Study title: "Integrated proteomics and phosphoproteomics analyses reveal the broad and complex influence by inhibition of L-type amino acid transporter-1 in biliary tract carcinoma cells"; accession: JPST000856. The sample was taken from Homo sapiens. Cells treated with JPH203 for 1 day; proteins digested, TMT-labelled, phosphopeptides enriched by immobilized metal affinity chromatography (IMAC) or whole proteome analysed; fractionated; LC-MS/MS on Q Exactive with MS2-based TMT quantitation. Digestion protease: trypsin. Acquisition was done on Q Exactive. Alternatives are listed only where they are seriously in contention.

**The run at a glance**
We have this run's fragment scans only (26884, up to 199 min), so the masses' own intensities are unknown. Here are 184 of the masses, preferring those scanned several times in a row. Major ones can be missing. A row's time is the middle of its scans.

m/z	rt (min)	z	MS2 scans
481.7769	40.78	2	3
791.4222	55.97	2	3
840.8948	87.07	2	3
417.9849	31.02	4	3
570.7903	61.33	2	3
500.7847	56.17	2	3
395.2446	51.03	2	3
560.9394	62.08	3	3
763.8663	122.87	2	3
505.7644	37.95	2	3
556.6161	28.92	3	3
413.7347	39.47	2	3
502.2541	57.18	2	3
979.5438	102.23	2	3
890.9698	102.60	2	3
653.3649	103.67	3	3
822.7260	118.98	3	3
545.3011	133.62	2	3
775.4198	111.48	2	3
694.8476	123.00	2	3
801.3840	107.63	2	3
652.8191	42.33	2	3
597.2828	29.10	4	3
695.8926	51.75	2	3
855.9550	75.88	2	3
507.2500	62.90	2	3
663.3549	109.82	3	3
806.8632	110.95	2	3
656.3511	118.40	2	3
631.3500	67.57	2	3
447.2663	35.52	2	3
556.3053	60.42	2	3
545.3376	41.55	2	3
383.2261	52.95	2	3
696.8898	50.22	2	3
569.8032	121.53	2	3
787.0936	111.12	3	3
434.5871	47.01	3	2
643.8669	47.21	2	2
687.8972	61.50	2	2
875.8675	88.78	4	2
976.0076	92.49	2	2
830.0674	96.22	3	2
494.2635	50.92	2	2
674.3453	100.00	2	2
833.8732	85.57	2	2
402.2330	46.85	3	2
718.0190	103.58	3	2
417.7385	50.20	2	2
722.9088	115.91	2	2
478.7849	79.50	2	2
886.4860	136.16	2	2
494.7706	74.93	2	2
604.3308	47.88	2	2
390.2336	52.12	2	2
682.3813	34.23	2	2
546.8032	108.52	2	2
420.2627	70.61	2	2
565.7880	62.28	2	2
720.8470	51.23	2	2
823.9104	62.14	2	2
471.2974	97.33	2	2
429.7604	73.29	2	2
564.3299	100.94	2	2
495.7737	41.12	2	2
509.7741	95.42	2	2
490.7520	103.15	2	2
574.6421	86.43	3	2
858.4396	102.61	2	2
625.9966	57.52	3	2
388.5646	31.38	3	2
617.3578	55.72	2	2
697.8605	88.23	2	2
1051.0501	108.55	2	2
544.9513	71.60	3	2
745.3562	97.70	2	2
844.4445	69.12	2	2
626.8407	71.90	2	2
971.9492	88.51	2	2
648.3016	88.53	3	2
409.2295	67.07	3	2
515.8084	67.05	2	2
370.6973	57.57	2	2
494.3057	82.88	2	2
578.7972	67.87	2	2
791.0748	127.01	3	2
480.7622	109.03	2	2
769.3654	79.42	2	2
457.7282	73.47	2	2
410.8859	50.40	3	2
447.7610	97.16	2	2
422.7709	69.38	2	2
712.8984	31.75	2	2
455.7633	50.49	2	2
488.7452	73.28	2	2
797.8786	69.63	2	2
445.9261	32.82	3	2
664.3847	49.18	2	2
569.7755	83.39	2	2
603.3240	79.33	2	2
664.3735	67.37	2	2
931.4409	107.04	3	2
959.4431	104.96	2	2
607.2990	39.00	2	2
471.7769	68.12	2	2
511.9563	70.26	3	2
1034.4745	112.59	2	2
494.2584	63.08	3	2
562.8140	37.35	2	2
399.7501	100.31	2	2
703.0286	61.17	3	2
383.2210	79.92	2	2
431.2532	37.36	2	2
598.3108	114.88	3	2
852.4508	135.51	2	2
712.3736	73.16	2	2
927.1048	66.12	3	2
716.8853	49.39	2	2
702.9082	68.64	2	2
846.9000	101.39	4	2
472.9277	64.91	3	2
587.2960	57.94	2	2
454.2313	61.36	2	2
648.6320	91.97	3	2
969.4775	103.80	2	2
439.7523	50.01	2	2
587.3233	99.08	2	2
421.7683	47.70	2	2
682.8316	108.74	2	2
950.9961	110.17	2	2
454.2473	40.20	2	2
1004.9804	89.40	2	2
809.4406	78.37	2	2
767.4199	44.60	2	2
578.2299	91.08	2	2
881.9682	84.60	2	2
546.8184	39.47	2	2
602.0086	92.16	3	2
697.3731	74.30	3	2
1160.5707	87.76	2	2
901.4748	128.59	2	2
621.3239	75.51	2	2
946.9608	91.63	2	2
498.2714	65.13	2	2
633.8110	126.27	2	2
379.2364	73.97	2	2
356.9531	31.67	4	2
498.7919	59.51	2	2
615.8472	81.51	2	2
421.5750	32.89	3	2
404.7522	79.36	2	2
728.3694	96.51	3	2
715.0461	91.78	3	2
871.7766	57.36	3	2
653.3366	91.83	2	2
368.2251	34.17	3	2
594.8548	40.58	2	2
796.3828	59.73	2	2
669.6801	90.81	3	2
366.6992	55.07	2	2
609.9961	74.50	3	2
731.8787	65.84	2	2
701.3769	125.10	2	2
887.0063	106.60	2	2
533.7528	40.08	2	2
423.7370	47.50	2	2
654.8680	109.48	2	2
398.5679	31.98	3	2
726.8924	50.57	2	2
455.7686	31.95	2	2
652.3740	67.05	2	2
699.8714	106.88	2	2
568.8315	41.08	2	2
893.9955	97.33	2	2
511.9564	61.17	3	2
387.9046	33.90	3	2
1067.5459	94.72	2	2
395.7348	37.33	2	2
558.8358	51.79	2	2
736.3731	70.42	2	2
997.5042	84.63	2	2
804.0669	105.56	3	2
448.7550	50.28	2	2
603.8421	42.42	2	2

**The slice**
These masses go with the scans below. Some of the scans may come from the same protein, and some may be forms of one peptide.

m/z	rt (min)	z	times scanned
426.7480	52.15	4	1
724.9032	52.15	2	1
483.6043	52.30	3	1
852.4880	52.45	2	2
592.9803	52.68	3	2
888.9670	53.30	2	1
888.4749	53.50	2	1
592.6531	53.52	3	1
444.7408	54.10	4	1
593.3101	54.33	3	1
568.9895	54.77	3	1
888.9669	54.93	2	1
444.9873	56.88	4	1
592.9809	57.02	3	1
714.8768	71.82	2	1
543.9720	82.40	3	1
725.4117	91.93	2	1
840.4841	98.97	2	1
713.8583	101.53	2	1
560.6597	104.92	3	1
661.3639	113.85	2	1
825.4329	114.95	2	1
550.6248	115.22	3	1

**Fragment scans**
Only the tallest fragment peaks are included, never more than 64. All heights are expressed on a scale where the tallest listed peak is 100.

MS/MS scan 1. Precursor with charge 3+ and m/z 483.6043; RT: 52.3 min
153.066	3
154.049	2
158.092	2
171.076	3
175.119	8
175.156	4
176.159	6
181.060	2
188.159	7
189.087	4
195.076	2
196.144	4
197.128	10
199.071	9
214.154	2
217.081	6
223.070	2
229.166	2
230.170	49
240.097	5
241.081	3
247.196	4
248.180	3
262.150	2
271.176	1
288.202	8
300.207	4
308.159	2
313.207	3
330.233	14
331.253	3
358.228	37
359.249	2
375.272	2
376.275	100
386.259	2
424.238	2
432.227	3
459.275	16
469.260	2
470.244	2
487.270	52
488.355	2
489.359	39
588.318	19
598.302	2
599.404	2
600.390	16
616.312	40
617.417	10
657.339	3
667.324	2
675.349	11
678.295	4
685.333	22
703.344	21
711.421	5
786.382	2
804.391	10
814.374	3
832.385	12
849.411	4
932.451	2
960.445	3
Potential peptides:
1) [TMT6plex]-QEESEQIK[TMT6plex] [confident]
Protein: Keratin, type II cytoskeletal 7 (KRT7, P08729) (or a close relative)
Labelled peaks:
| m/z | ion |
|---|---|
| 189.09 | int ES-CO |
| 199.07 | int ES-H2O |
| 217.08 | int ES |
| 230.17 | cleaved tag |
| 330.23 | a1 |
| 358.23 | b1 |
| 359.25 | y1-NH3 |
| 376.28 | y1 |
| 459.28 | a2 |
| 469.26 | b2-H2O |
| 470.24 | b2-NH3 |
| 487.27 | b2 |
| 489.36 | y2 |
| 588.32 | a3 |
| 598.30 | b3-H2O |
| 599.40 | y3-H2O |
| 600.39 | y3-NH3 |
| 616.31 | b3 |
| 617.42 | y3 |
| 675.35 | a4 |
| 685.33 | b4-H2O |
| 703.34 | b4 |
| 804.39 | a5 |
| 814.37 | b5-H2O |
| 832.39 | b5 |
| 932.45 | a6 |
| 960.45 | b6 |

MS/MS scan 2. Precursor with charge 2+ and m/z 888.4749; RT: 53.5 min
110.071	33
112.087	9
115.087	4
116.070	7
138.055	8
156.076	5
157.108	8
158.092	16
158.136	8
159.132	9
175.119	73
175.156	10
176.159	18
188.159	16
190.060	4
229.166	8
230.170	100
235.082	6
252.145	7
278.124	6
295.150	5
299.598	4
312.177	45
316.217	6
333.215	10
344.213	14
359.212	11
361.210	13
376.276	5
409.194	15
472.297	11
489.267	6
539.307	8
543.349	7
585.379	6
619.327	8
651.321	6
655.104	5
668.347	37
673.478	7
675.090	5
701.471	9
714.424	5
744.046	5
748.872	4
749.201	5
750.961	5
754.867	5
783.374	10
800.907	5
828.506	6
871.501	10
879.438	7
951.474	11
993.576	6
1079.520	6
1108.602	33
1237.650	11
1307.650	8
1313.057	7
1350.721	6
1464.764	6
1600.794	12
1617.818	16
Potential peptides:
1) [TMT6plex]-NK[TMT6plex]YEDEINHR [confident]
Protein: Keratin, type II cytoskeletal 7 (KRT7, P08729) (or a close relative)
Labelled peaks:
| m/z | ion |
|---|---|
| 110.07 | imm(H) |
| 112.09 | imm(R-NH3) |
| 157.11 | y1-H2O |
| 158.09 | y1-NH3 |
| 175.12 | y1 |
| 230.17 | cleaved tag |
| 295.15 | y2-NH3 |
| 312.18 | y2 |
| 316.22 | a1 |
| 344.21 | b1 |
| 409.19 | y3-NH3 |
| 539.31 | y4 |
| 619.33 | b6++ |
| 651.32 | y5-NH3 |
| 668.35 | y5 |
| 673.48 | a2 |
| 701.47 | b2 |
| 783.37 | y6 |
| 993.58 | b4 |
| 1108.60 | b5 |
| 1237.65 | b6 |
| 1350.72 | b7 |
| 1464.76 | b8 |

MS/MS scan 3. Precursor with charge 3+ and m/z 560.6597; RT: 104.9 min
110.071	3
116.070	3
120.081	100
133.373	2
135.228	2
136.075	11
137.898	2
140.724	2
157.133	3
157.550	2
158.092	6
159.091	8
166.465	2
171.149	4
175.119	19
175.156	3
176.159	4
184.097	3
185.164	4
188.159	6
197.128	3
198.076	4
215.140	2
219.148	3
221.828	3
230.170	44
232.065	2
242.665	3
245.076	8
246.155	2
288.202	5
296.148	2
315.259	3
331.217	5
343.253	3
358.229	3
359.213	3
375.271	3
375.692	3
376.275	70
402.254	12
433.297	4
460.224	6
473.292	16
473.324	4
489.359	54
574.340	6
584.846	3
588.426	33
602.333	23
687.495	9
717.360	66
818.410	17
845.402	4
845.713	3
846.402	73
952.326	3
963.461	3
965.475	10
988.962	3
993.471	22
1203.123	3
Potential peptides:
1) [TMT6plex]-TAAEN[Deamidated]EFVVLK[TMT6plex] [confident]
Protein: Keratin, type II cytoskeletal 7 (KRT7, P08729) (or a close relative)
Labelled peaks:
| m/z | ion |
|---|---|
| 120.08 | imm(F) |
| 230.17 | cleaved tag |
| 245.08 | int EN[Deamidated] |
| 331.22 | b1 |
| 376.28 | y1 |
| 402.25 | b2 |
| 473.29 | b3 |
| 489.36 | y2 |
| 574.34 | a4 |
| 588.43 | y3 |
| 602.33 | b4 |
| 687.50 | y4 |
| 717.36 | b5 |
| 818.41 | a6 |
| 846.40 | b6 |
| 965.48 | a7 |
| 993.47 | b7 |

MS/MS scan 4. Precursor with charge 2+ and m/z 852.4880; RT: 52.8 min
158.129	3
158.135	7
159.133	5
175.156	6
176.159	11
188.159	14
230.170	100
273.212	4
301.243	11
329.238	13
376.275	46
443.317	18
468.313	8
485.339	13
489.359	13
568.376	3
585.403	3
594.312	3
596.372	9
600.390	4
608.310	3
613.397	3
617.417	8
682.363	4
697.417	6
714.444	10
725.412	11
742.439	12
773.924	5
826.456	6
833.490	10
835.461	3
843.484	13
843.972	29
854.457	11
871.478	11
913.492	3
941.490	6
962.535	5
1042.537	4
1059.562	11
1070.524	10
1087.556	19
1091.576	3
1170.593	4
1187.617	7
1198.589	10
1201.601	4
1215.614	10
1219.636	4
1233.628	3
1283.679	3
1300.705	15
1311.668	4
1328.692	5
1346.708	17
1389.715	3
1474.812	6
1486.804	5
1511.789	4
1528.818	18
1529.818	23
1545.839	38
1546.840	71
Against scan 1, the neutral mass is about 255.17 Da heavier. Shared peaks include scan 1's y1, y2 and y3. Moved by the same mass: that scan's b1 to 613.40 (b3 here), b2 to 742.44 (b4 here), b3 to 871.48 (b5 here), b5 to 1087.56 (b7 here), b6 to 1215.61 (b8 here).
Potential peptides:
1) [TMT6plex]-VRQEESEQIK[TMT6plex] [confident]
Protein: Keratin, type II cytoskeletal 7 (KRT7, P08729) (or a close relative)
Labelled peaks:
| m/z | ion |
|---|---|
| 230.17 | cleaved tag |
| 301.24 | a1 |
| 329.24 | b1 |
| 376.28 | y1 |
| 468.31 | b2-NH3 |
| 485.34 | b2 |
| 489.36 | y2 |
| 585.40 | a3 |
| 596.37 | b3-NH3 |
| 600.39 | y3-NH3 |
| 608.31 | b8++ |
| 613.40 | b3 |
| 617.42 | y3 |
| 714.44 | a4 |
| 725.41 | b4-NH3 |
| 742.44 | b4 |
| 833.49 | y5 |
| 843.48 | prec-H2O++ |
| 843.97 | prec-NH3++ |
| 854.46 | b5-NH3 |
| 871.48 | b5 |
| 941.49 | b6-NH3 |
| 962.54 | y6 |
| 1059.56 | a7 |
| 1070.52 | b7-NH3 |
| 1087.56 | b7 |
| 1091.58 | y7 |
| 1187.62 | a8 |
| 1198.59 | b8-NH3 |
| 1215.61 | b8 |
| 1219.64 | y8 |
| 1300.71 | a9 |
| 1311.67 | b9-NH3 |
| 1328.69 | b9 |

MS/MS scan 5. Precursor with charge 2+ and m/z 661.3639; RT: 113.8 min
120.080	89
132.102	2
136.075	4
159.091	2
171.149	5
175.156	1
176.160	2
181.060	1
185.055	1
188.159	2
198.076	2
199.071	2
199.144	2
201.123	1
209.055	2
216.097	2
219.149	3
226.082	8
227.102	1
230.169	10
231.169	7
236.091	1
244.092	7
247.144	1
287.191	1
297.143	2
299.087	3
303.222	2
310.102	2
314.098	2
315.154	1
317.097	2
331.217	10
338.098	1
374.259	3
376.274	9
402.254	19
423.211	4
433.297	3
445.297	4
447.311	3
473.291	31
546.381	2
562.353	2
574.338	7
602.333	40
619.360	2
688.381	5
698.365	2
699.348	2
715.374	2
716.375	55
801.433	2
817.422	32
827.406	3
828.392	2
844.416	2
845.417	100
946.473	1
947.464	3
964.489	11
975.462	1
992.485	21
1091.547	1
Relative to scan 3, this peptide measures about 358.24 Da lighter. The peaks in common include that scan's b1, b2, b3 and b4.
Potential peptides:
1) [TMT6plex]-TAAENEFVVL [confident]
Protein: Keratin, type II cytoskeletal 7 (KRT7, P08729) (or a close relative)
Labelled peaks:
| m/z | ion |
|---|---|
| 120.08 | imm(F) |
| 132.10 | y1 |
| 171.15 | int VV-CO |
| 199.14 | int VV |
| 216.10 | int EN-CO |
| 219.15 | int FV-CO |
| 226.08 | int EN-H2O |
| 230.17 | cleaved tag |
| 231.17 | y2 |
| 244.09 | int EN |
| 247.14 | int FV |
| 303.22 | a1 |
| 331.22 | b1 |
| 374.26 | a2 |
| 402.25 | b2 |
| 445.30 | a3 |
| 473.29 | b3 |
| 574.34 | a4 |
| 602.33 | b4 |
| 688.38 | a5 |
| 698.37 | b5-H2O |
| 699.35 | b5-NH3 |
| 716.38 | b5 |
| 817.42 | a6 |
| 827.41 | b6-H2O |
| 828.39 | b6-NH3 |
| 845.42 | b6 |
| 964.49 | a7 |
| 975.46 | b7-NH3 |
| 992.49 | b7 |
| 1091.55 | b8 |

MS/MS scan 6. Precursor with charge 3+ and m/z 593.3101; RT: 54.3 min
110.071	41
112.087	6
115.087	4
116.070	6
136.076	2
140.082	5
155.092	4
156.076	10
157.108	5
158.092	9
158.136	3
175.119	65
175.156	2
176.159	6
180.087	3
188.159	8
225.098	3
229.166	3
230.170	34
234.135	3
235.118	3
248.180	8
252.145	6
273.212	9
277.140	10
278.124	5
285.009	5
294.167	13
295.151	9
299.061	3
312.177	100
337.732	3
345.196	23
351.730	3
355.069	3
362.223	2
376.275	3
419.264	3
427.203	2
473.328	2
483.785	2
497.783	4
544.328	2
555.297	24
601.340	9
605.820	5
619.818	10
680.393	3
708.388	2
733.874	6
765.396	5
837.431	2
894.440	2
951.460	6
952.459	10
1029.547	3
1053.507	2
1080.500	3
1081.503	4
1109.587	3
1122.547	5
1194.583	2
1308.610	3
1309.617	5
Potential peptides:
1) [TMT6plex]-N[Deamidated]K[TMT6plex]YEDEIN[Deamidated]HR [confident]
Protein: Keratin, type II cytoskeletal 7 (KRT7, P08729) (or a close relative)
Labelled peaks:
| m/z | ion |
|---|---|
| 110.07 | imm(H) |
| 112.09 | imm(R-NH3) |
| 136.08 | imm(Y) |
| 157.11 | y1-H2O |
| 158.09 | y1-NH3 |
| 175.12 | y1 |
| 230.17 | cleaved tag |
| 294.17 | y2-H2O |
| 295.15 | y2-NH3 |
| 312.18 | y2 |
| 345.20 | b1 |
| 351.73 | b2++ |
| 427.20 | y3 |
| 497.78 | b4++ |
| 555.30 | b5++ |
| 619.82 | b6++ |
| 733.87 | b8++ |
| 765.40 | int K[TMT6plex]YED |
| 1109.59 | b5 |

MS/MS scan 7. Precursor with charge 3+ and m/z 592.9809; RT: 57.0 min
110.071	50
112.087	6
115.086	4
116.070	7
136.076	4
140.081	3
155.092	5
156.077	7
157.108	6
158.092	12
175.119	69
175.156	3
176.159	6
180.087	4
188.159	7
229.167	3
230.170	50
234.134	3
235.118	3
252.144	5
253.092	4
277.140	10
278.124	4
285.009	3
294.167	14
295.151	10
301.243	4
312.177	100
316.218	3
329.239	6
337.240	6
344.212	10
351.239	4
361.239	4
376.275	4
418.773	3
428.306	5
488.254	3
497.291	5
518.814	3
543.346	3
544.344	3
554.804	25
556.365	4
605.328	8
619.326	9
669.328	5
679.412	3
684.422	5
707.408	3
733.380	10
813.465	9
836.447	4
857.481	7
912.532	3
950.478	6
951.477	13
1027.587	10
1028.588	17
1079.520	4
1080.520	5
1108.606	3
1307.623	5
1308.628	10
Relative to scan 6, the neutral mass is about 0.99 Da lighter. The peaks in common include that scan's y1 and y2. Moved by the same mass, divided by the ion's charge: that scan's b1 to 344.21, b2++ to 351.24, b4++ to 497.29, b5 to 1108.61, b5++ to 554.80.
Potential peptides:
1) [TMT6plex]-NK[TMT6plex]YEDEIN[Deamidated]HR [confident]
Protein: Keratin, type II cytoskeletal 7 (KRT7, P08729) (or a close relative)
Labelled peaks:
| m/z | ion |
|---|---|
| 110.07 | imm(H) |
| 112.09 | imm(R-NH3) |
| 136.08 | imm(Y) |
| 157.11 | y1-H2O |
| 158.09 | y1-NH3 |
| 175.12 | y1 |
| 230.17 | cleaved tag |
| 253.09 | int N[Deamidated]H |
| 294.17 | y2-H2O |
| 295.15 | y2-NH3 |
| 312.18 | y2 |
| 316.22 | a1 |
| 344.21 | b1 |
| 351.24 | b2++ |
| 497.29 | b4++ |
| 554.80 | b5++ |
| 619.33 | b6++ |
| 669.33 | y5 |
| 733.38 | b8++ |
| 1108.61 | b5 |

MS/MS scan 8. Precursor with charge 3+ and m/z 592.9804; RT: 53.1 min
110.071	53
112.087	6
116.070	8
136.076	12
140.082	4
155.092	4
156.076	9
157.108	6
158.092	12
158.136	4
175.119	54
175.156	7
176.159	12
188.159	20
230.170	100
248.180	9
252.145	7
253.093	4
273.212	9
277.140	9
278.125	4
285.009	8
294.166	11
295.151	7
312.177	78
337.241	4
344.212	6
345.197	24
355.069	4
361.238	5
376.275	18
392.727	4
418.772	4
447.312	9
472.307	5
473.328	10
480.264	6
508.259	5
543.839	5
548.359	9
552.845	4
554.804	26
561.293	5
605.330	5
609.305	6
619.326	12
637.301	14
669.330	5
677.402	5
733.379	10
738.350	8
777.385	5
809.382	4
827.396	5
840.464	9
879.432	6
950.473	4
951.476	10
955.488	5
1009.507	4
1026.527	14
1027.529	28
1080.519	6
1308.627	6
Same precursor as scan 7, but 4 min earlier. Shared peaks include scan 7's b1, b5++, b6++, b8++, y1, y2 and y5.
Potential peptides:
1) [TMT6plex]-NK[TMT6plex]YEDEIN[Deamidated]HR [confident]
Protein: Keratin, type II cytoskeletal 7 (KRT7, P08729) (or a close relative)
Labelled peaks:
| m/z | ion |
|---|---|
| 110.07 | imm(H) |
| 112.09 | imm(R-NH3) |
| 136.08 | imm(Y) |
| 157.11 | y1-H2O |
| 158.09 | y1-NH3 |
| 175.12 | y1 |
| 230.17 | cleaved tag |
| 294.17 | y2-H2O |
| 295.15 | y2-NH3 |
| 312.18 | y2 |
| 344.21 | b1 |
| 554.80 | b5++ |
| 619.33 | b6++ |
| 669.33 | y5 |
| 733.38 | b8++ |

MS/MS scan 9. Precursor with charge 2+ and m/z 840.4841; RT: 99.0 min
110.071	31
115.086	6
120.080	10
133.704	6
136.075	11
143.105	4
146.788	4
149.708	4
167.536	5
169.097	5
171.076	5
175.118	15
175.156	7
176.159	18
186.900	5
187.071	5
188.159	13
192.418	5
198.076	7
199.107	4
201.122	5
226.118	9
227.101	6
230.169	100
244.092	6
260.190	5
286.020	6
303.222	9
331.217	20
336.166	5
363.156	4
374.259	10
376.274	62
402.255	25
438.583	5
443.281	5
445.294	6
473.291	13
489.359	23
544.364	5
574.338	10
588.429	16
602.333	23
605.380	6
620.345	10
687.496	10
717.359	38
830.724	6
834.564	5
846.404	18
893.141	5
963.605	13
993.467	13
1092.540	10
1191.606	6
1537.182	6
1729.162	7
Same neutral mass as scan 3, in a different charge state, but 6 min earlier. Recurring here: scan 3's b4, b5, b6, b7, y1, y2, y3 and y4.
Potential peptides:
1) [TMT6plex]-TAAEN[Deamidated]EFVVLK[TMT6plex] [confident]
Protein: Keratin, type II cytoskeletal 7 (KRT7, P08729) (or a close relative)
Labelled peaks:
| m/z | ion |
|---|---|
| 120.08 | imm(F) |
| 230.17 | cleaved tag |
| 303.22 | a1 |
| 331.22 | b1 |
| 374.26 | a2 |
| 376.27 | y1 |
| 402.26 | b2 |
| 445.29 | a3 |
| 473.29 | b3 |
| 489.36 | y2 |
| 574.34 | a4 |
| 588.43 | y3 |
| 602.33 | b4 |
| 687.50 | y4 |
| 717.36 | b5 |
| 834.56 | y5 |
| 846.40 | b6 |
| 963.61 | y6 |
| 993.47 | b7 |
| 1092.54 | b8 |
| 1191.61 | b9 |

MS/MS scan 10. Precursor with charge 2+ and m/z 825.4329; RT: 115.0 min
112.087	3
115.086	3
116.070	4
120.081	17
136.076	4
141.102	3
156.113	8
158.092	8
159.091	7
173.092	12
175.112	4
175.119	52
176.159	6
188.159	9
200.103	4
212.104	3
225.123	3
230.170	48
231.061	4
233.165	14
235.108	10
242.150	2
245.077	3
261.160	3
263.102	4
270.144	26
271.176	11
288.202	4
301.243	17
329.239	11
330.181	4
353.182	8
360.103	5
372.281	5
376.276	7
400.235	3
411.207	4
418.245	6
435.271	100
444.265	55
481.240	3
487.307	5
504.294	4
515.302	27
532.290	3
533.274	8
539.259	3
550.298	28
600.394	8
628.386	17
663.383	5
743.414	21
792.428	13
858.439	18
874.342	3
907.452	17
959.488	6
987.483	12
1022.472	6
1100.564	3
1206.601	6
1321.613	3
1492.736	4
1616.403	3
Potential peptides:
1) [TMT6plex]-VDALN[Deamidated]DEIN[Deamidated]FLR [confident]
Protein: Keratin, type II cytoskeletal 7 (KRT7, P08729) (or a close relative)
Labelled peaks:
| m/z | ion |
|---|---|
| 112.09 | imm(R-NH3) |
| 120.08 | imm(F) |
| 158.09 | y1-NH3 |
| 175.12 | y1 |
| 230.17 | cleaved tag |
| 231.06 | int N[Deamidated]D |
| 233.17 | int FL-CO |
| 235.11 | int N[Deamidated]F-CO |
| 245.08 | int DE |
| 261.16 | int FL |
| 263.10 | int N[Deamidated]F |
| 271.18 | y2-NH3 |
| 288.20 | y2 |
| 301.24 | a1 |
| 329.24 | b1 |
| 360.10 | int N[Deamidated]DE |
| 418.25 | y3-NH3 |
| 435.27 | y3 |
| 444.27 | b2 |
| 487.31 | a3 |
| 515.30 | b3 |
| 532.29 | y4-H2O |
| 533.27 | y4-NH3 |
| 550.30 | y4 |
| 600.39 | a4 |
| 628.39 | b4 |
| 663.38 | y5 |
| 743.41 | b5 |
| 792.43 | y6 |
| 858.44 | b6 |
| 907.45 | y7 |
| 959.49 | a7 |
| 987.48 | b7 |
| 1022.47 | y8 |
| 1100.56 | b8 |
| 1206.60 | y10 |

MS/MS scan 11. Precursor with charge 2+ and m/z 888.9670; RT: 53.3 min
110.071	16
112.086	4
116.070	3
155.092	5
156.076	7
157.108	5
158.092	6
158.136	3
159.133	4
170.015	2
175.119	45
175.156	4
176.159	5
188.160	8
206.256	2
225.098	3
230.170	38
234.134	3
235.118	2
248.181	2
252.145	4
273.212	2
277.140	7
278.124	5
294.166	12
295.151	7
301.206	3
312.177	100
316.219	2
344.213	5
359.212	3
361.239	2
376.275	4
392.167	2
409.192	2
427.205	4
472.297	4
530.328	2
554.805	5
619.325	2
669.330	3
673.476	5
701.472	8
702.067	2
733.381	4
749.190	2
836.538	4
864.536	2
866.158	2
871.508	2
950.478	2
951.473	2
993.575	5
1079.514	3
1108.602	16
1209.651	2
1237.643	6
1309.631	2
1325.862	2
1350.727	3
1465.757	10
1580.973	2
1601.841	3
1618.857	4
The same neutral mass as scan 8, at another charge and at about the same time. Shared peaks include scan 8's b1, b5++, b6++, b8++, y1, y2 and y5.
Potential peptides:
1) [TMT6plex]-NK[TMT6plex]YEDEIN[Deamidated]HR [confident]
Protein: Keratin, type II cytoskeletal 7 (KRT7, P08729) (or a close relative)
Labelled peaks:
| m/z | ion |
|---|---|
| 110.07 | imm(H) |
| 112.09 | imm(R-NH3) |
| 157.11 | y1-H2O |
| 158.09 | y1-NH3 |
| 175.12 | y1 |
| 230.17 | cleaved tag |
| 294.17 | y2-H2O |
| 295.15 | y2-NH3 |
| 312.18 | y2 |
| 316.22 | a1 |
| 344.21 | b1 |
| 409.19 | y3-H2O |
| 427.21 | y3 |
| 554.81 | b5++ |
| 619.33 | b6++ |
| 669.33 | y5 |
| 673.48 | a2 |
| 701.47 | b2 |
| 733.38 | b8++ |
| 836.54 | a3 |
| 864.54 | b3 |
| 993.58 | b4 |
| 1108.60 | b5 |
| 1209.65 | a6 |
| 1237.64 | b6 |
| 1350.73 | b7 |
| 1465.76 | b8 |

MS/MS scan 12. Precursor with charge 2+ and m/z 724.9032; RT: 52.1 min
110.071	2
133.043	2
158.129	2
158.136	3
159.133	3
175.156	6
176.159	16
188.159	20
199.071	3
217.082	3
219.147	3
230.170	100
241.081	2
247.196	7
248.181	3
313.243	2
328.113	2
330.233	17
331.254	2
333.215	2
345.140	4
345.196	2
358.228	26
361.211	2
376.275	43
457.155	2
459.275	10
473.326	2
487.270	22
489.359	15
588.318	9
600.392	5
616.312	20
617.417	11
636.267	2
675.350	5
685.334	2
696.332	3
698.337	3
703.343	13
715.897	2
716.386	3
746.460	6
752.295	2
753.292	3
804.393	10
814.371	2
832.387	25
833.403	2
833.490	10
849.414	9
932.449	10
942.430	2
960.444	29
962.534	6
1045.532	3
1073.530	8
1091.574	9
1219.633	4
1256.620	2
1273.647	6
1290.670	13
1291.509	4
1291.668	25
Same neutral mass as scan 1, in a different charge state and at about the same time. The peaks in common include that scan's b2, b3, b4, b5, b6, y1, y2 and y3.
Potential peptides:
1) [TMT6plex]-QEESEQIK[TMT6plex] [confident]
Protein: Keratin, type II cytoskeletal 7 (KRT7, P08729) (or a close relative)
Labelled peaks:
| m/z | ion |
|---|---|
| 199.07 | int ES-H2O |
| 217.08 | int ES |
| 230.17 | cleaved tag |
| 330.23 | a1 |
| 345.14 | int SEQ |
| 358.23 | b1 |
| 376.28 | y1 |
| 459.28 | a2 |
| 487.27 | b2 |
| 489.36 | y2 |
| 588.32 | a3 |
| 600.39 | y3-NH3 |
| 616.31 | b3 |
| 617.42 | y3 |
| 675.35 | a4 |
| 685.33 | b4-H2O |
| 703.34 | b4 |
| 715.90 | prec-H2O++ |
| 716.39 | prec-NH3++ |
| 746.46 | y4 |
| 804.39 | a5 |
| 814.37 | b5-H2O |
| 832.39 | b5 |
| 833.49 | y5 |
| 932.45 | a6 |
| 942.43 | b6-H2O |
| 960.44 | b6 |
| 962.53 | y6 |
| 1045.53 | a7 |
| 1073.53 | b7 |
| 1091.57 | y7 |

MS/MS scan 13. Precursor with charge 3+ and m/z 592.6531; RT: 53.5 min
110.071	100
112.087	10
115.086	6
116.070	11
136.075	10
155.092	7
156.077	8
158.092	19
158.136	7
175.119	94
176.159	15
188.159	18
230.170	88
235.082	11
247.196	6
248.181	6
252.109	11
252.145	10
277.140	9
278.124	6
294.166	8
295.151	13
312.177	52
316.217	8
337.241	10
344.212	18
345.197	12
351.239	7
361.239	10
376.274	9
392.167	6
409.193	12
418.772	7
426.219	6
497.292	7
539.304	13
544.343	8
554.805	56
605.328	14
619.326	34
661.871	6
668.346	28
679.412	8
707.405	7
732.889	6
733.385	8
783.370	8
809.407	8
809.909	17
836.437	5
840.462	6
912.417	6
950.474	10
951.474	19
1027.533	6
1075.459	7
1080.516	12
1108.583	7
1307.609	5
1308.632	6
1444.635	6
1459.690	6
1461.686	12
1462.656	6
Same neutral mass as scan 2, in a different charge state and at about the same time. Shared peaks include scan 2's b1, b6++, y1, y2, y4, y5 and y6.
Potential peptides:
1) [TMT6plex]-NK[TMT6plex]YEDEINHR [confident]
Protein: Keratin, type II cytoskeletal 7 (KRT7, P08729) (or a close relative)
Labelled peaks:
| m/z | ion |
|---|---|
| 110.07 | imm(H) |
| 112.09 | imm(R-NH3) |
| 136.08 | imm(Y) |
| 158.09 | y1-NH3 |
| 175.12 | y1 |
| 230.17 | cleaved tag |
| 252.11 | int NH |
| 294.17 | y2-H2O |
| 295.15 | y2-NH3 |
| 312.18 | y2 |
| 316.22 | a1 |
| 344.21 | b1 |
| 351.24 | b2++ |
| 409.19 | y3-NH3 |
| 426.22 | y3 |
| 497.29 | b4++ |
| 539.30 | y4 |
| 554.81 | b5++ |
| 619.33 | b6++ |
| 668.35 | y5 |
| 732.89 | b8++ |
| 733.39 | b8++ isotope |
| 783.37 | y6 |
| 912.42 | y7 |

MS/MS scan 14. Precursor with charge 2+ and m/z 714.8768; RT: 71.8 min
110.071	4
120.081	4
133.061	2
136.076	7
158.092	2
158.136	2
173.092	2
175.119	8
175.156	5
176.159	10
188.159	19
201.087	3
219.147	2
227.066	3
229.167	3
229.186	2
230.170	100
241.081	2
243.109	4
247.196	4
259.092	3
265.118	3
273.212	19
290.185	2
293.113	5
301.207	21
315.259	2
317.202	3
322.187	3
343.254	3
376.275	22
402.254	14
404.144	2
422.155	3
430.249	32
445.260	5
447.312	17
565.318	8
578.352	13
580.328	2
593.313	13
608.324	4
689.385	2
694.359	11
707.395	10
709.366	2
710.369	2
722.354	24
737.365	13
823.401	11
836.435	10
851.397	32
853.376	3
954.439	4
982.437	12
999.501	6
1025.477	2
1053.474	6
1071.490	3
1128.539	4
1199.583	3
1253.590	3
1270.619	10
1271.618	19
Potential peptides:
1) [TMT6plex]-AQ[Deamidated]YEEMAK[TMT6plex] [confident]
Protein: Keratin, type II cytoskeletal 7 (KRT7, P08729) (or a close relative)
Labelled peaks:
| m/z | ion |
|---|---|
| 136.08 | imm(Y) |
| 230.17 | cleaved tag |
| 241.08 | int EE-H2O |
| 259.09 | int EE |
| 265.12 | int Q[Deamidated]Y-CO |
| 273.21 | a1 |
| 293.11 | int Q[Deamidated]Y |
| 301.21 | b1 |
| 376.28 | y1 |
| 402.25 | a2 |
| 404.14 | int Q[Deamidated]YE-H2O |
| 422.16 | int Q[Deamidated]YE |
| 430.25 | b2 |
| 447.31 | y2 |
| 565.32 | a3 |
| 578.35 | y3 |
| 593.31 | b3 |
| 689.39 | y4-H2O |
| 694.36 | a4 |
| 707.40 | y4 |
| 722.35 | b4 |
| 823.40 | a5 |
| 836.44 | y5 |
| 851.40 | b5 |
| 954.44 | a6 |
| 982.44 | b6 |
| 999.50 | y6 |
| 1025.48 | a7 |
| 1053.47 | b7 |
| 1128.54 | y7 |

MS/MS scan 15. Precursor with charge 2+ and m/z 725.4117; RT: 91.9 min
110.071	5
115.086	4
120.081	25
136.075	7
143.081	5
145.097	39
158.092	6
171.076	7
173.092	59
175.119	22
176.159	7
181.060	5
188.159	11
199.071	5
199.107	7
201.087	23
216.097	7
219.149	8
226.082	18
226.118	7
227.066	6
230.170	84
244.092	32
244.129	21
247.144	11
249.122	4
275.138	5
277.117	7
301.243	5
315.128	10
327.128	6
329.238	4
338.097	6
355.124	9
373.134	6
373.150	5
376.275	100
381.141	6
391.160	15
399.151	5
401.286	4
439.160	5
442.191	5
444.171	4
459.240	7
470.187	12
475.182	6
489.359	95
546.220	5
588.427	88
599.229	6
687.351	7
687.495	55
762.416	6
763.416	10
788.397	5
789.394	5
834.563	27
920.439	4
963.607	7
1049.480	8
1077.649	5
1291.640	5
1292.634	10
Compared with scan 9, this peptide measures about 230.14 Da lighter. Recurring here: scan 9's y1, y2, y3, y4, y5 and y6.
Potential peptides:
1) TAAENEFVVLK[TMT6plex] [confident]
Protein: Keratin, type II cytoskeletal 7 (KRT7, P08729) (or a close relative)
Labelled peaks:
| m/z | ion |
|---|---|
| 115.09 | int AA-CO |
| 120.08 | imm(F) |
| 143.08 | int AA |
| 145.10 | a2 |
| 173.09 | b2 |
| 201.09 | int AE |
| 216.10 | int EN-CO |
| 219.15 | int FV-CO |
| 226.08 | int EN-H2O |
| 226.12 | b3-H2O |
| 230.17 | cleaved tag |
| 244.09 | int EN |
| 244.13 | b3 |
| 247.14 | int FV |
| 249.12 | int EF-CO |
| 277.12 | int EF |
| 315.13 | int AEN |
| 355.12 | int ENE-H2O |
| 373.13 | int ENE |
| 373.15 | int NEF-H2O |
| 376.28 | y1 |
| 391.16 | int NEF |
| 444.17 | int AENE |
| 470.19 | b5-NH3 |
| 489.36 | y2 |
| 588.43 | y3 |
| 599.23 | b6-NH3 |
| 687.50 | y4 |
| 834.56 | y5 |
| 963.61 | y6 |
| 1077.65 | y7 |

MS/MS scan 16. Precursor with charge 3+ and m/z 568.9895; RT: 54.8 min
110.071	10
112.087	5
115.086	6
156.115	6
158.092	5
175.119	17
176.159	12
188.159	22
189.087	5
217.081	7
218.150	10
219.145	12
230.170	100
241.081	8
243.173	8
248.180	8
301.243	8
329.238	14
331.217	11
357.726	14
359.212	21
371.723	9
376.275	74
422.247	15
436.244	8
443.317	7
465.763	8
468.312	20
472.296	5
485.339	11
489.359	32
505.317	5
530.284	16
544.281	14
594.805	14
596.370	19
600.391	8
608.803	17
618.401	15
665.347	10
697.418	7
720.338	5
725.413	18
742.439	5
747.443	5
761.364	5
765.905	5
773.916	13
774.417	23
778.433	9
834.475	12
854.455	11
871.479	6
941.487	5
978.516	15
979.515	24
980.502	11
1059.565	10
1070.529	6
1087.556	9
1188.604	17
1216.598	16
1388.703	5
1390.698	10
Relative to scan 4, the neutral mass is about 0.99 Da heavier. The peaks in common include that scan's b1, b2, b4, b5, b7, y1 and y2. Moved by the same mass, divided by the ion's charge: scan 4's b8 to 1216.60, b8++ to 608.80, y3 to 618.40, y5 to 834.48.
Potential peptides:
1) [TMT6plex]-VRQEESEQ[Deamidated]IK[TMT6plex] [confident]
Protein: Keratin, type II cytoskeletal 7 (KRT7, P08729) (or a close relative)
Labelled peaks:
| m/z | ion |
|---|---|
| 112.09 | imm(R-NH3) |
| 189.09 | int ES-CO |
| 217.08 | int ES |
| 230.17 | cleaved tag |
| 243.17 | b2++ |
| 301.24 | a1 |
| 329.24 | b1 |
| 371.72 | b4++ |
| 376.28 | y1 |
| 436.24 | b5++ |
| 468.31 | b2-NH3 |
| 485.34 | b2 |
| 489.36 | y2 |
| 544.28 | b7++ |
| 596.37 | b3-NH3 |
| 600.39 | y3-H2O |
| 608.80 | b8++ |
| 618.40 | y3 |
| 665.35 | b9++ |
| 725.41 | b4-NH3 |
| 742.44 | b4 |
| 747.44 | y4 |
| 834.48 | y5 |
| 854.46 | b5-NH3 |
| 871.48 | b5 |
| 941.49 | b6-NH3 |
| 1059.57 | a7 |
| 1070.53 | b7-NH3 |
| 1087.56 | b7 |
| 1188.60 | a8 |
| 1216.60 | b8 |

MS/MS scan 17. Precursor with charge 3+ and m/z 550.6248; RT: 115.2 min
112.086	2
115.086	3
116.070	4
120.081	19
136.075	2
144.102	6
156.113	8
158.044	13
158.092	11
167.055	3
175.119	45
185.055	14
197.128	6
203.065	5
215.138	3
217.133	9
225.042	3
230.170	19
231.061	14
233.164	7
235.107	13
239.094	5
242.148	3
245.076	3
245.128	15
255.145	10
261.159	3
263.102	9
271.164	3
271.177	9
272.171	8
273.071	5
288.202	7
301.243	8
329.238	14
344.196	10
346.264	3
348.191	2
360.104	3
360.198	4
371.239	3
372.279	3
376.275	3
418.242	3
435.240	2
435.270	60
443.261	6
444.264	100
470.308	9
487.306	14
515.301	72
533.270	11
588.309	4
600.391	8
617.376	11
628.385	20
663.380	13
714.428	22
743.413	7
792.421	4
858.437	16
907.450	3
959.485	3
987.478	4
The same neutral mass as scan 10, in a different charge state and at about the same time. Recurring here: scan 10's b6, b7, y1, y2, y3, y5, y6 and y7.
Potential peptides:
1) [TMT6plex]-VDALN[Deamidated]DEIN[Deamidated]FLR [confident]
Protein: Keratin, type II cytoskeletal 7 (KRT7, P08729) (or a close relative)
Labelled peaks:
| m/z | ion |
|---|---|
| 112.09 | imm(R-NH3) |
| 120.08 | imm(F) |
| 158.09 | y1-NH3 |
| 175.12 | y1 |
| 203.07 | int N[Deamidated]D-CO |
| 230.17 | cleaved tag |
| 231.06 | int N[Deamidated]D |
| 233.16 | int FL-CO |
| 235.11 | int N[Deamidated]F-CO |
| 245.08 | int DE |
| 261.16 | int FL |
| 263.10 | int N[Deamidated]F |
| 271.18 | y2-NH3 |
| 288.20 | y2 |
| 301.24 | a1 |
| 329.24 | b1 |
| 360.10 | int N[Deamidated]DE |
| 418.24 | y3-NH3 |
| 435.27 | y3 |
| 444.26 | b2 |
| 487.31 | a3 |
| 515.30 | b3 |
| 533.27 | y4-NH3 |
| 600.39 | a4 |
| 628.39 | b4 |
| 663.38 | y5 |
| 743.41 | b5 |
| 792.42 | y6 |
| 858.44 | b6 |
| 907.45 | y7 |
| 959.49 | a7 |
| 987.48 | b7 |

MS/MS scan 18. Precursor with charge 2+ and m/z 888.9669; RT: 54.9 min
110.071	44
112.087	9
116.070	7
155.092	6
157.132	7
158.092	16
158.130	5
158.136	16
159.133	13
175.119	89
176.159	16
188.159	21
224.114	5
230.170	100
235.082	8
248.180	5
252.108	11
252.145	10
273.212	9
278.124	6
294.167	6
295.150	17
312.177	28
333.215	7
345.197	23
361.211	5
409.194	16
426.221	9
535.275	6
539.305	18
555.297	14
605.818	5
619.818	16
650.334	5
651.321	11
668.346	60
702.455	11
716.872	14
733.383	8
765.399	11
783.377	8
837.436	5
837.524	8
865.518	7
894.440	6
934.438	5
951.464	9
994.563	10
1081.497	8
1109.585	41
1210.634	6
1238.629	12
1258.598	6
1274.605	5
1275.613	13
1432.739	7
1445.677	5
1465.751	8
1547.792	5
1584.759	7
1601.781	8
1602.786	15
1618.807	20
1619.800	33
The same neutral mass as scan 8, at another charge, but 2 min later. A modification may sit on another residue here, which would move the fragments between the two sites. Recurring here: scan 8's b8++, y1 and y2.
Potential peptides:
1) [TMT6plex]-N[Deamidated]K[TMT6plex]YEDEINHR [confident]
Protein: Keratin, type II cytoskeletal 7 (KRT7, P08729) (or a close relative)
Labelled peaks:
| m/z | ion |
|---|---|
| 110.07 | imm(H) |
| 112.09 | imm(R-NH3) |
| 158.09 | y1-NH3 |
| 175.12 | y1 |
| 224.11 | int NH-CO |
| 230.17 | cleaved tag |
| 252.11 | int NH |
| 294.17 | y2-H2O |
| 295.15 | y2-NH3 |
| 312.18 | y2 |
| 345.20 | b1 |
| 409.19 | y3-NH3 |
| 426.22 | y3 |
| 539.31 | y4 |
| 555.30 | b5++ |
| 619.82 | b6++ |
| 650.33 | y5-H2O |
| 651.32 | y5-NH3 |
| 668.35 | y5 |
| 702.46 | b2 |
| 716.87 | y9++ |
| 733.38 | b8++ |
| 765.40 | int K[TMT6plex]YED |
| 783.38 | y6 |
| 837.52 | a3 |
| 865.52 | b3 |
| 994.56 | b4 |
| 1109.59 | b5 |
| 1210.63 | a6 |
| 1238.63 | b6 |
| 1432.74 | y9 |
| 1465.75 | b8 |

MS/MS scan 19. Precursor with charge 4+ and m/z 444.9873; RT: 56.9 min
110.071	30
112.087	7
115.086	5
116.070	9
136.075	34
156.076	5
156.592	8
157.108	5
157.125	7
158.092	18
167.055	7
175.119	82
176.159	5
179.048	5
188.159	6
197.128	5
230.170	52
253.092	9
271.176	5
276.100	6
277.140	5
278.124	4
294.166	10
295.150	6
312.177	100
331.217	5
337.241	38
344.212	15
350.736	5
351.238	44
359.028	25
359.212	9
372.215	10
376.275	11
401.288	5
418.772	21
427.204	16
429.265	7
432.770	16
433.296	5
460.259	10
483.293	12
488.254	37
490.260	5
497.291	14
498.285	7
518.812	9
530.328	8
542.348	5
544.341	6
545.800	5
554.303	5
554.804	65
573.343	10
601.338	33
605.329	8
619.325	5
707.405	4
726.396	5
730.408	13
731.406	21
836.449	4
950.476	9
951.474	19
The same neutral mass as scan 11, in a different charge state, but 4 min later. The peaks in common include scan 11's b1, b5++, b6++, y1, y2 and y3.
Potential peptides:
1) [TMT6plex]-NK[TMT6plex]YEDEIN[Deamidated]HR [confident]
Protein: Keratin, type II cytoskeletal 7 (KRT7, P08729) (or a close relative)
Labelled peaks:
| m/z | ion |
|---|---|
| 110.07 | imm(H) |
| 112.09 | imm(R-NH3) |
| 136.08 | imm(Y) |
| 156.59 | y2++ |
| 157.11 | y1-H2O |
| 158.09 | y1-NH3 |
| 175.12 | y1 |
| 230.17 | cleaved tag |
| 253.09 | int N[Deamidated]H |
| 294.17 | y2-H2O |
| 295.15 | y2-NH3 |
| 312.18 | y2 |
| 344.21 | b1 |
| 351.24 | b2++ |
| 427.20 | y3 |
| 432.77 | b3++ |
| 497.29 | b4++ |
| 545.80 | b5-H2O++ |
| 554.80 | b5++ |
| 619.33 | b6++ |

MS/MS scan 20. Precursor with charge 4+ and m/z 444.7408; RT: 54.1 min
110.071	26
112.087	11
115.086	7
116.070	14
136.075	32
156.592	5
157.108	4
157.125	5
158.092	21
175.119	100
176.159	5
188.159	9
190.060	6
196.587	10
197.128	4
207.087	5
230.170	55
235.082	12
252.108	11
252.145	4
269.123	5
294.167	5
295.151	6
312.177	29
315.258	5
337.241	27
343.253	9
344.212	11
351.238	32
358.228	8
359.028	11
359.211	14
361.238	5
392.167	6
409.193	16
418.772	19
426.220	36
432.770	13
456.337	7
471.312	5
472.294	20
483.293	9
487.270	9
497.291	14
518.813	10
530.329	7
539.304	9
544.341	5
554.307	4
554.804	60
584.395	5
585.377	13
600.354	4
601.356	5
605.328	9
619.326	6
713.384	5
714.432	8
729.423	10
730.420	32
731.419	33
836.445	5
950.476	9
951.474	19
The same neutral mass as scan 2, at another charge. Recurring here: scan 2's b1, b6++, y1, y2 and y4.
Potential peptides:
1) [TMT6plex]-NK[TMT6plex]YEDEINHR [confident]
Protein: Keratin, type II cytoskeletal 7 (KRT7, P08729) (or a close relative)
Labelled peaks:
| m/z | ion |
|---|---|
| 110.07 | imm(H) |
| 112.09 | imm(R-NH3) |
| 136.08 | imm(Y) |
| 156.59 | y2++ |
| 157.11 | y1-H2O |
| 158.09 | y1-NH3 |
| 175.12 | y1 |
| 230.17 | cleaved tag |
| 252.11 | int NH |
| 294.17 | y2-H2O |
| 295.15 | y2-NH3 |
| 312.18 | y2 |
| 344.21 | b1 |
| 351.24 | b2++ |
| 409.19 | y3-NH3 |
| 426.22 | y3 |
| 432.77 | b3++ |
| 497.29 | b4++ |
| 539.30 | y4 |
| 554.80 | b5++ |
| 619.33 | b6++ |

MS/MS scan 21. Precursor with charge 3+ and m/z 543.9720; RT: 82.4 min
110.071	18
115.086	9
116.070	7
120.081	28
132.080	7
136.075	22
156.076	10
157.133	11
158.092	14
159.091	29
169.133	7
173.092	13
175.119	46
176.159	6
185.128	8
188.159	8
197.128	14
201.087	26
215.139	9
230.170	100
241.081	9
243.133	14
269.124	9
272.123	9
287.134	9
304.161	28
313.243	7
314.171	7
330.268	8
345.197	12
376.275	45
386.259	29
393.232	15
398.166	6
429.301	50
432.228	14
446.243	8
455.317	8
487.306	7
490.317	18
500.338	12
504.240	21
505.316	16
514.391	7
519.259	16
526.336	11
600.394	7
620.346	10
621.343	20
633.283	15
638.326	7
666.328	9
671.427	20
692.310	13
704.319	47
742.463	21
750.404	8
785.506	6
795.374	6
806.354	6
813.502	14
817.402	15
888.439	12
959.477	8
Potential peptides:
1) AK[TMT6plex]LEAAIAEAEER [confident]
Protein: Keratin, type II cytoskeletal 7 (KRT7, P08729) (or a close relative)
Labelled peaks:
| m/z | ion |
|---|---|
| 158.09 | y1-NH3 |
| 175.12 | y1 |
| 230.17 | cleaved tag |
| 272.12 | int EAA |
| 287.13 | y2-NH3 |
| 304.16 | y2 |
| 314.17 | int LEA |
| 429.30 | b2 |
| 504.24 | y4 |
| 514.39 | a3 |
| 600.39 | int K[TMT6plex]LE |
| 633.28 | y5 |
| 671.43 | b4 |
| 704.32 | y6 |
| 742.46 | b5 |
| 785.51 | a6 |
| 813.50 | b6 |
| 817.40 | y7 |
| 888.44 | y8 |
| 959.48 | y9 |

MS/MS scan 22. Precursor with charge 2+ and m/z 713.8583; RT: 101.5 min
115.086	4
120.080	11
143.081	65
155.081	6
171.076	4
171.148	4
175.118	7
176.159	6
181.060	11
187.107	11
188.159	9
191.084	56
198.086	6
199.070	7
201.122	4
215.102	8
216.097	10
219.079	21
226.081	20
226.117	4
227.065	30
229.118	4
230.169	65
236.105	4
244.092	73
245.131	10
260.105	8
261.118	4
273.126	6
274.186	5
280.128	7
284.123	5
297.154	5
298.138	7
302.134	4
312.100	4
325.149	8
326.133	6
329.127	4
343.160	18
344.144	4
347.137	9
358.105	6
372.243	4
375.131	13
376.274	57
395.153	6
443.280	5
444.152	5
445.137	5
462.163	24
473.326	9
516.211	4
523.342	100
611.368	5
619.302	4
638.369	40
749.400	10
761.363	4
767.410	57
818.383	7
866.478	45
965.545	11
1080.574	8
Potential peptides:
1) SMQDVVEDFK[TMT6plex] [confident]
Protein: Keratin, type II cytoskeletal 7 (KRT7, P08729) (or a close relative)
Labelled peaks:
| m/z | ion |
|---|---|
| 120.08 | imm(F) |
| 187.11 | int DV-CO |
| 191.08 | a2 |
| 201.12 | int VE-CO |
| 215.10 | int DV |
| 216.10 | int QD-CO |
| 219.08 | b2 |
| 229.12 | int VE |
| 230.17 | cleaved tag |
| 244.09 | int QD |
| 260.11 | int MQ |
| 326.13 | int VED-H2O |
| 329.13 | b3-H2O |
| 343.16 | int QDV |
| 344.14 | int VED |
| 347.14 | b3 |
| 375.13 | int MQD |
| 376.27 | y1 |
| 444.15 | b4-H2O |
| 445.14 | b4-NH3 |
| 462.16 | b4 |
| 523.34 | y2 |
| 638.37 | y3 |
| 749.40 | y4-H2O |
| 767.41 | y4 |
| 866.48 | y5 |
| 965.55 | y6 |
| 1080.57 | y7 |

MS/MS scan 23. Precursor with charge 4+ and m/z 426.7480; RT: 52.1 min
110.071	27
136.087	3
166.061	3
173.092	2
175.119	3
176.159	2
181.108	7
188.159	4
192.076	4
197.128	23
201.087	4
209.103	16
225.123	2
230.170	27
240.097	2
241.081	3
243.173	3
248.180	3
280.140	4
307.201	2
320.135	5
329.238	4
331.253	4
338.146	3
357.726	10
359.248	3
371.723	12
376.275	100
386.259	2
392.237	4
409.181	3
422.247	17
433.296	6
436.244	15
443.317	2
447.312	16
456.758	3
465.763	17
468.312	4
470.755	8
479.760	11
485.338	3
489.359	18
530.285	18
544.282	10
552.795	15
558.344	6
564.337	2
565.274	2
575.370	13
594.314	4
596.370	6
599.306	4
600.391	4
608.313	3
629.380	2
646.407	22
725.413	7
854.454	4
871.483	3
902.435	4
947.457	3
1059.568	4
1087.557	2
Same neutral mass as scan 4, in a different charge state. Recurring here: scan 4's b1, b2, b5, b7, b8++, y1 and y2.
Potential peptides:
1) [TMT6plex]-VRQEESEQIK[TMT6plex] [confident]
Protein: Keratin, type II cytoskeletal 7 (KRT7, P08729) (or a close relative)
Labelled peaks:
| m/z | ion |
|---|---|
| 230.17 | cleaved tag |
| 243.17 | b2++ |
| 307.20 | b3++ |
| 329.24 | b1 |
| 359.25 | y1-NH3 |
| 371.72 | b4++ |
| 376.28 | y1 |
| 422.25 | prec-H2O++++ |
| 436.24 | b5++ |
| 468.31 | b2-NH3 |
| 470.76 | b6-H2O++ |
| 479.76 | b6++ |
| 485.34 | b2 |
| 489.36 | y2 |
| 544.28 | b7++ |
| 596.37 | b3-NH3 |
| 599.31 | b8-H2O++ |
| 600.39 | y3-NH3 |
| 608.31 | b8++ |
| 725.41 | b4-NH3 |
| 854.45 | b5-NH3 |
| 871.48 | b5 |
| 1087.56 | b7 |

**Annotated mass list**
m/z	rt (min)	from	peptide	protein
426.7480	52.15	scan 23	[TMT6plex]-VRQEESEQIK[TMT6plex]	KRT7 (or a close relative)
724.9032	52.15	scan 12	[TMT6plex]-QEESEQIK[TMT6plex]	KRT7 (or a close relative)
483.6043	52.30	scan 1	[TMT6plex]-QEESEQIK[TMT6plex]	KRT7 (or a close relative)
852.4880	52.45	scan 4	[TMT6plex]-VRQEESEQIK[TMT6plex]	KRT7 (or a close relative)
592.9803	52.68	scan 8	[TMT6plex]-NK[TMT6plex]YEDEIN[Deamidated]HR	KRT7 (or a close relative)
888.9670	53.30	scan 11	[TMT6plex]-NK[TMT6plex]YEDEIN[Deamidated]HR	KRT7 (or a close relative)
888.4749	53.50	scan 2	[TMT6plex]-NK[TMT6plex]YEDEINHR	KRT7 (or a close relative)
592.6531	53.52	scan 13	[TMT6plex]-NK[TMT6plex]YEDEINHR	KRT7 (or a close relative)
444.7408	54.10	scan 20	[TMT6plex]-NK[TMT6plex]YEDEINHR	KRT7 (or a close relative)
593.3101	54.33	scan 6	[TMT6plex]-N[Deamidated]K[TMT6plex]YEDEIN[Deamidated]HR	KRT7 (or a close relative)
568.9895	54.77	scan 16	[TMT6plex]-VRQEESEQ[Deamidated]IK[TMT6plex]	KRT7 (or a close relative)
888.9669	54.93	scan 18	[TMT6plex]-N[Deamidated]K[TMT6plex]YEDEINHR	KRT7 (or a close relative)
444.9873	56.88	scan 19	[TMT6plex]-NK[TMT6plex]YEDEIN[Deamidated]HR	KRT7 (or a close relative)
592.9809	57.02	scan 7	[TMT6plex]-NK[TMT6plex]YEDEIN[Deamidated]HR	KRT7 (or a close relative)
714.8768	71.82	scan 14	[TMT6plex]-AQ[Deamidated]YEEMAK[TMT6plex]	KRT7 (or a close relative)
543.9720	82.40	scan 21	AK[TMT6plex]LEAAIAEAEER	KRT7 (or a close relative)
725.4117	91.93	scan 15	TAAENEFVVLK[TMT6plex]	KRT7 (or a close relative)
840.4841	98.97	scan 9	[TMT6plex]-TAAEN[Deamidated]EFVVLK[TMT6plex]	KRT7 (or a close relative)
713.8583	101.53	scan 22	SMQDVVEDFK[TMT6plex]	KRT7 (or a close relative)
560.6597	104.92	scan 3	[TMT6plex]-TAAEN[Deamidated]EFVVLK[TMT6plex]	KRT7 (or a close relative)
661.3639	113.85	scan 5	[TMT6plex]-TAAENEFVVL	KRT7 (or a close relative)
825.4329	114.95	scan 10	[TMT6plex]-VDALN[Deamidated]DEIN[Deamidated]FLR	KRT7 (or a close relative)
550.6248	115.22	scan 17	[TMT6plex]-VDALN[Deamidated]DEIN[Deamidated]FLR	KRT7 (or a close relative)

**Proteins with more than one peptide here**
- Scans 1, 2, 3, 4, 5, 6, 7, 8, 9, 10, 11, 12, 13, 14, 15, 16, 17, 18, 19, 20, 21, 22 and 23: 9 peptides of Keratin, type II cytoskeletal 7 (KRT7, P08729). These scans cover residues 87-96, 168-198, 215-226, 266-273 and 330-342 of its 469 residues. 2 of the peptides could also come from a close relative.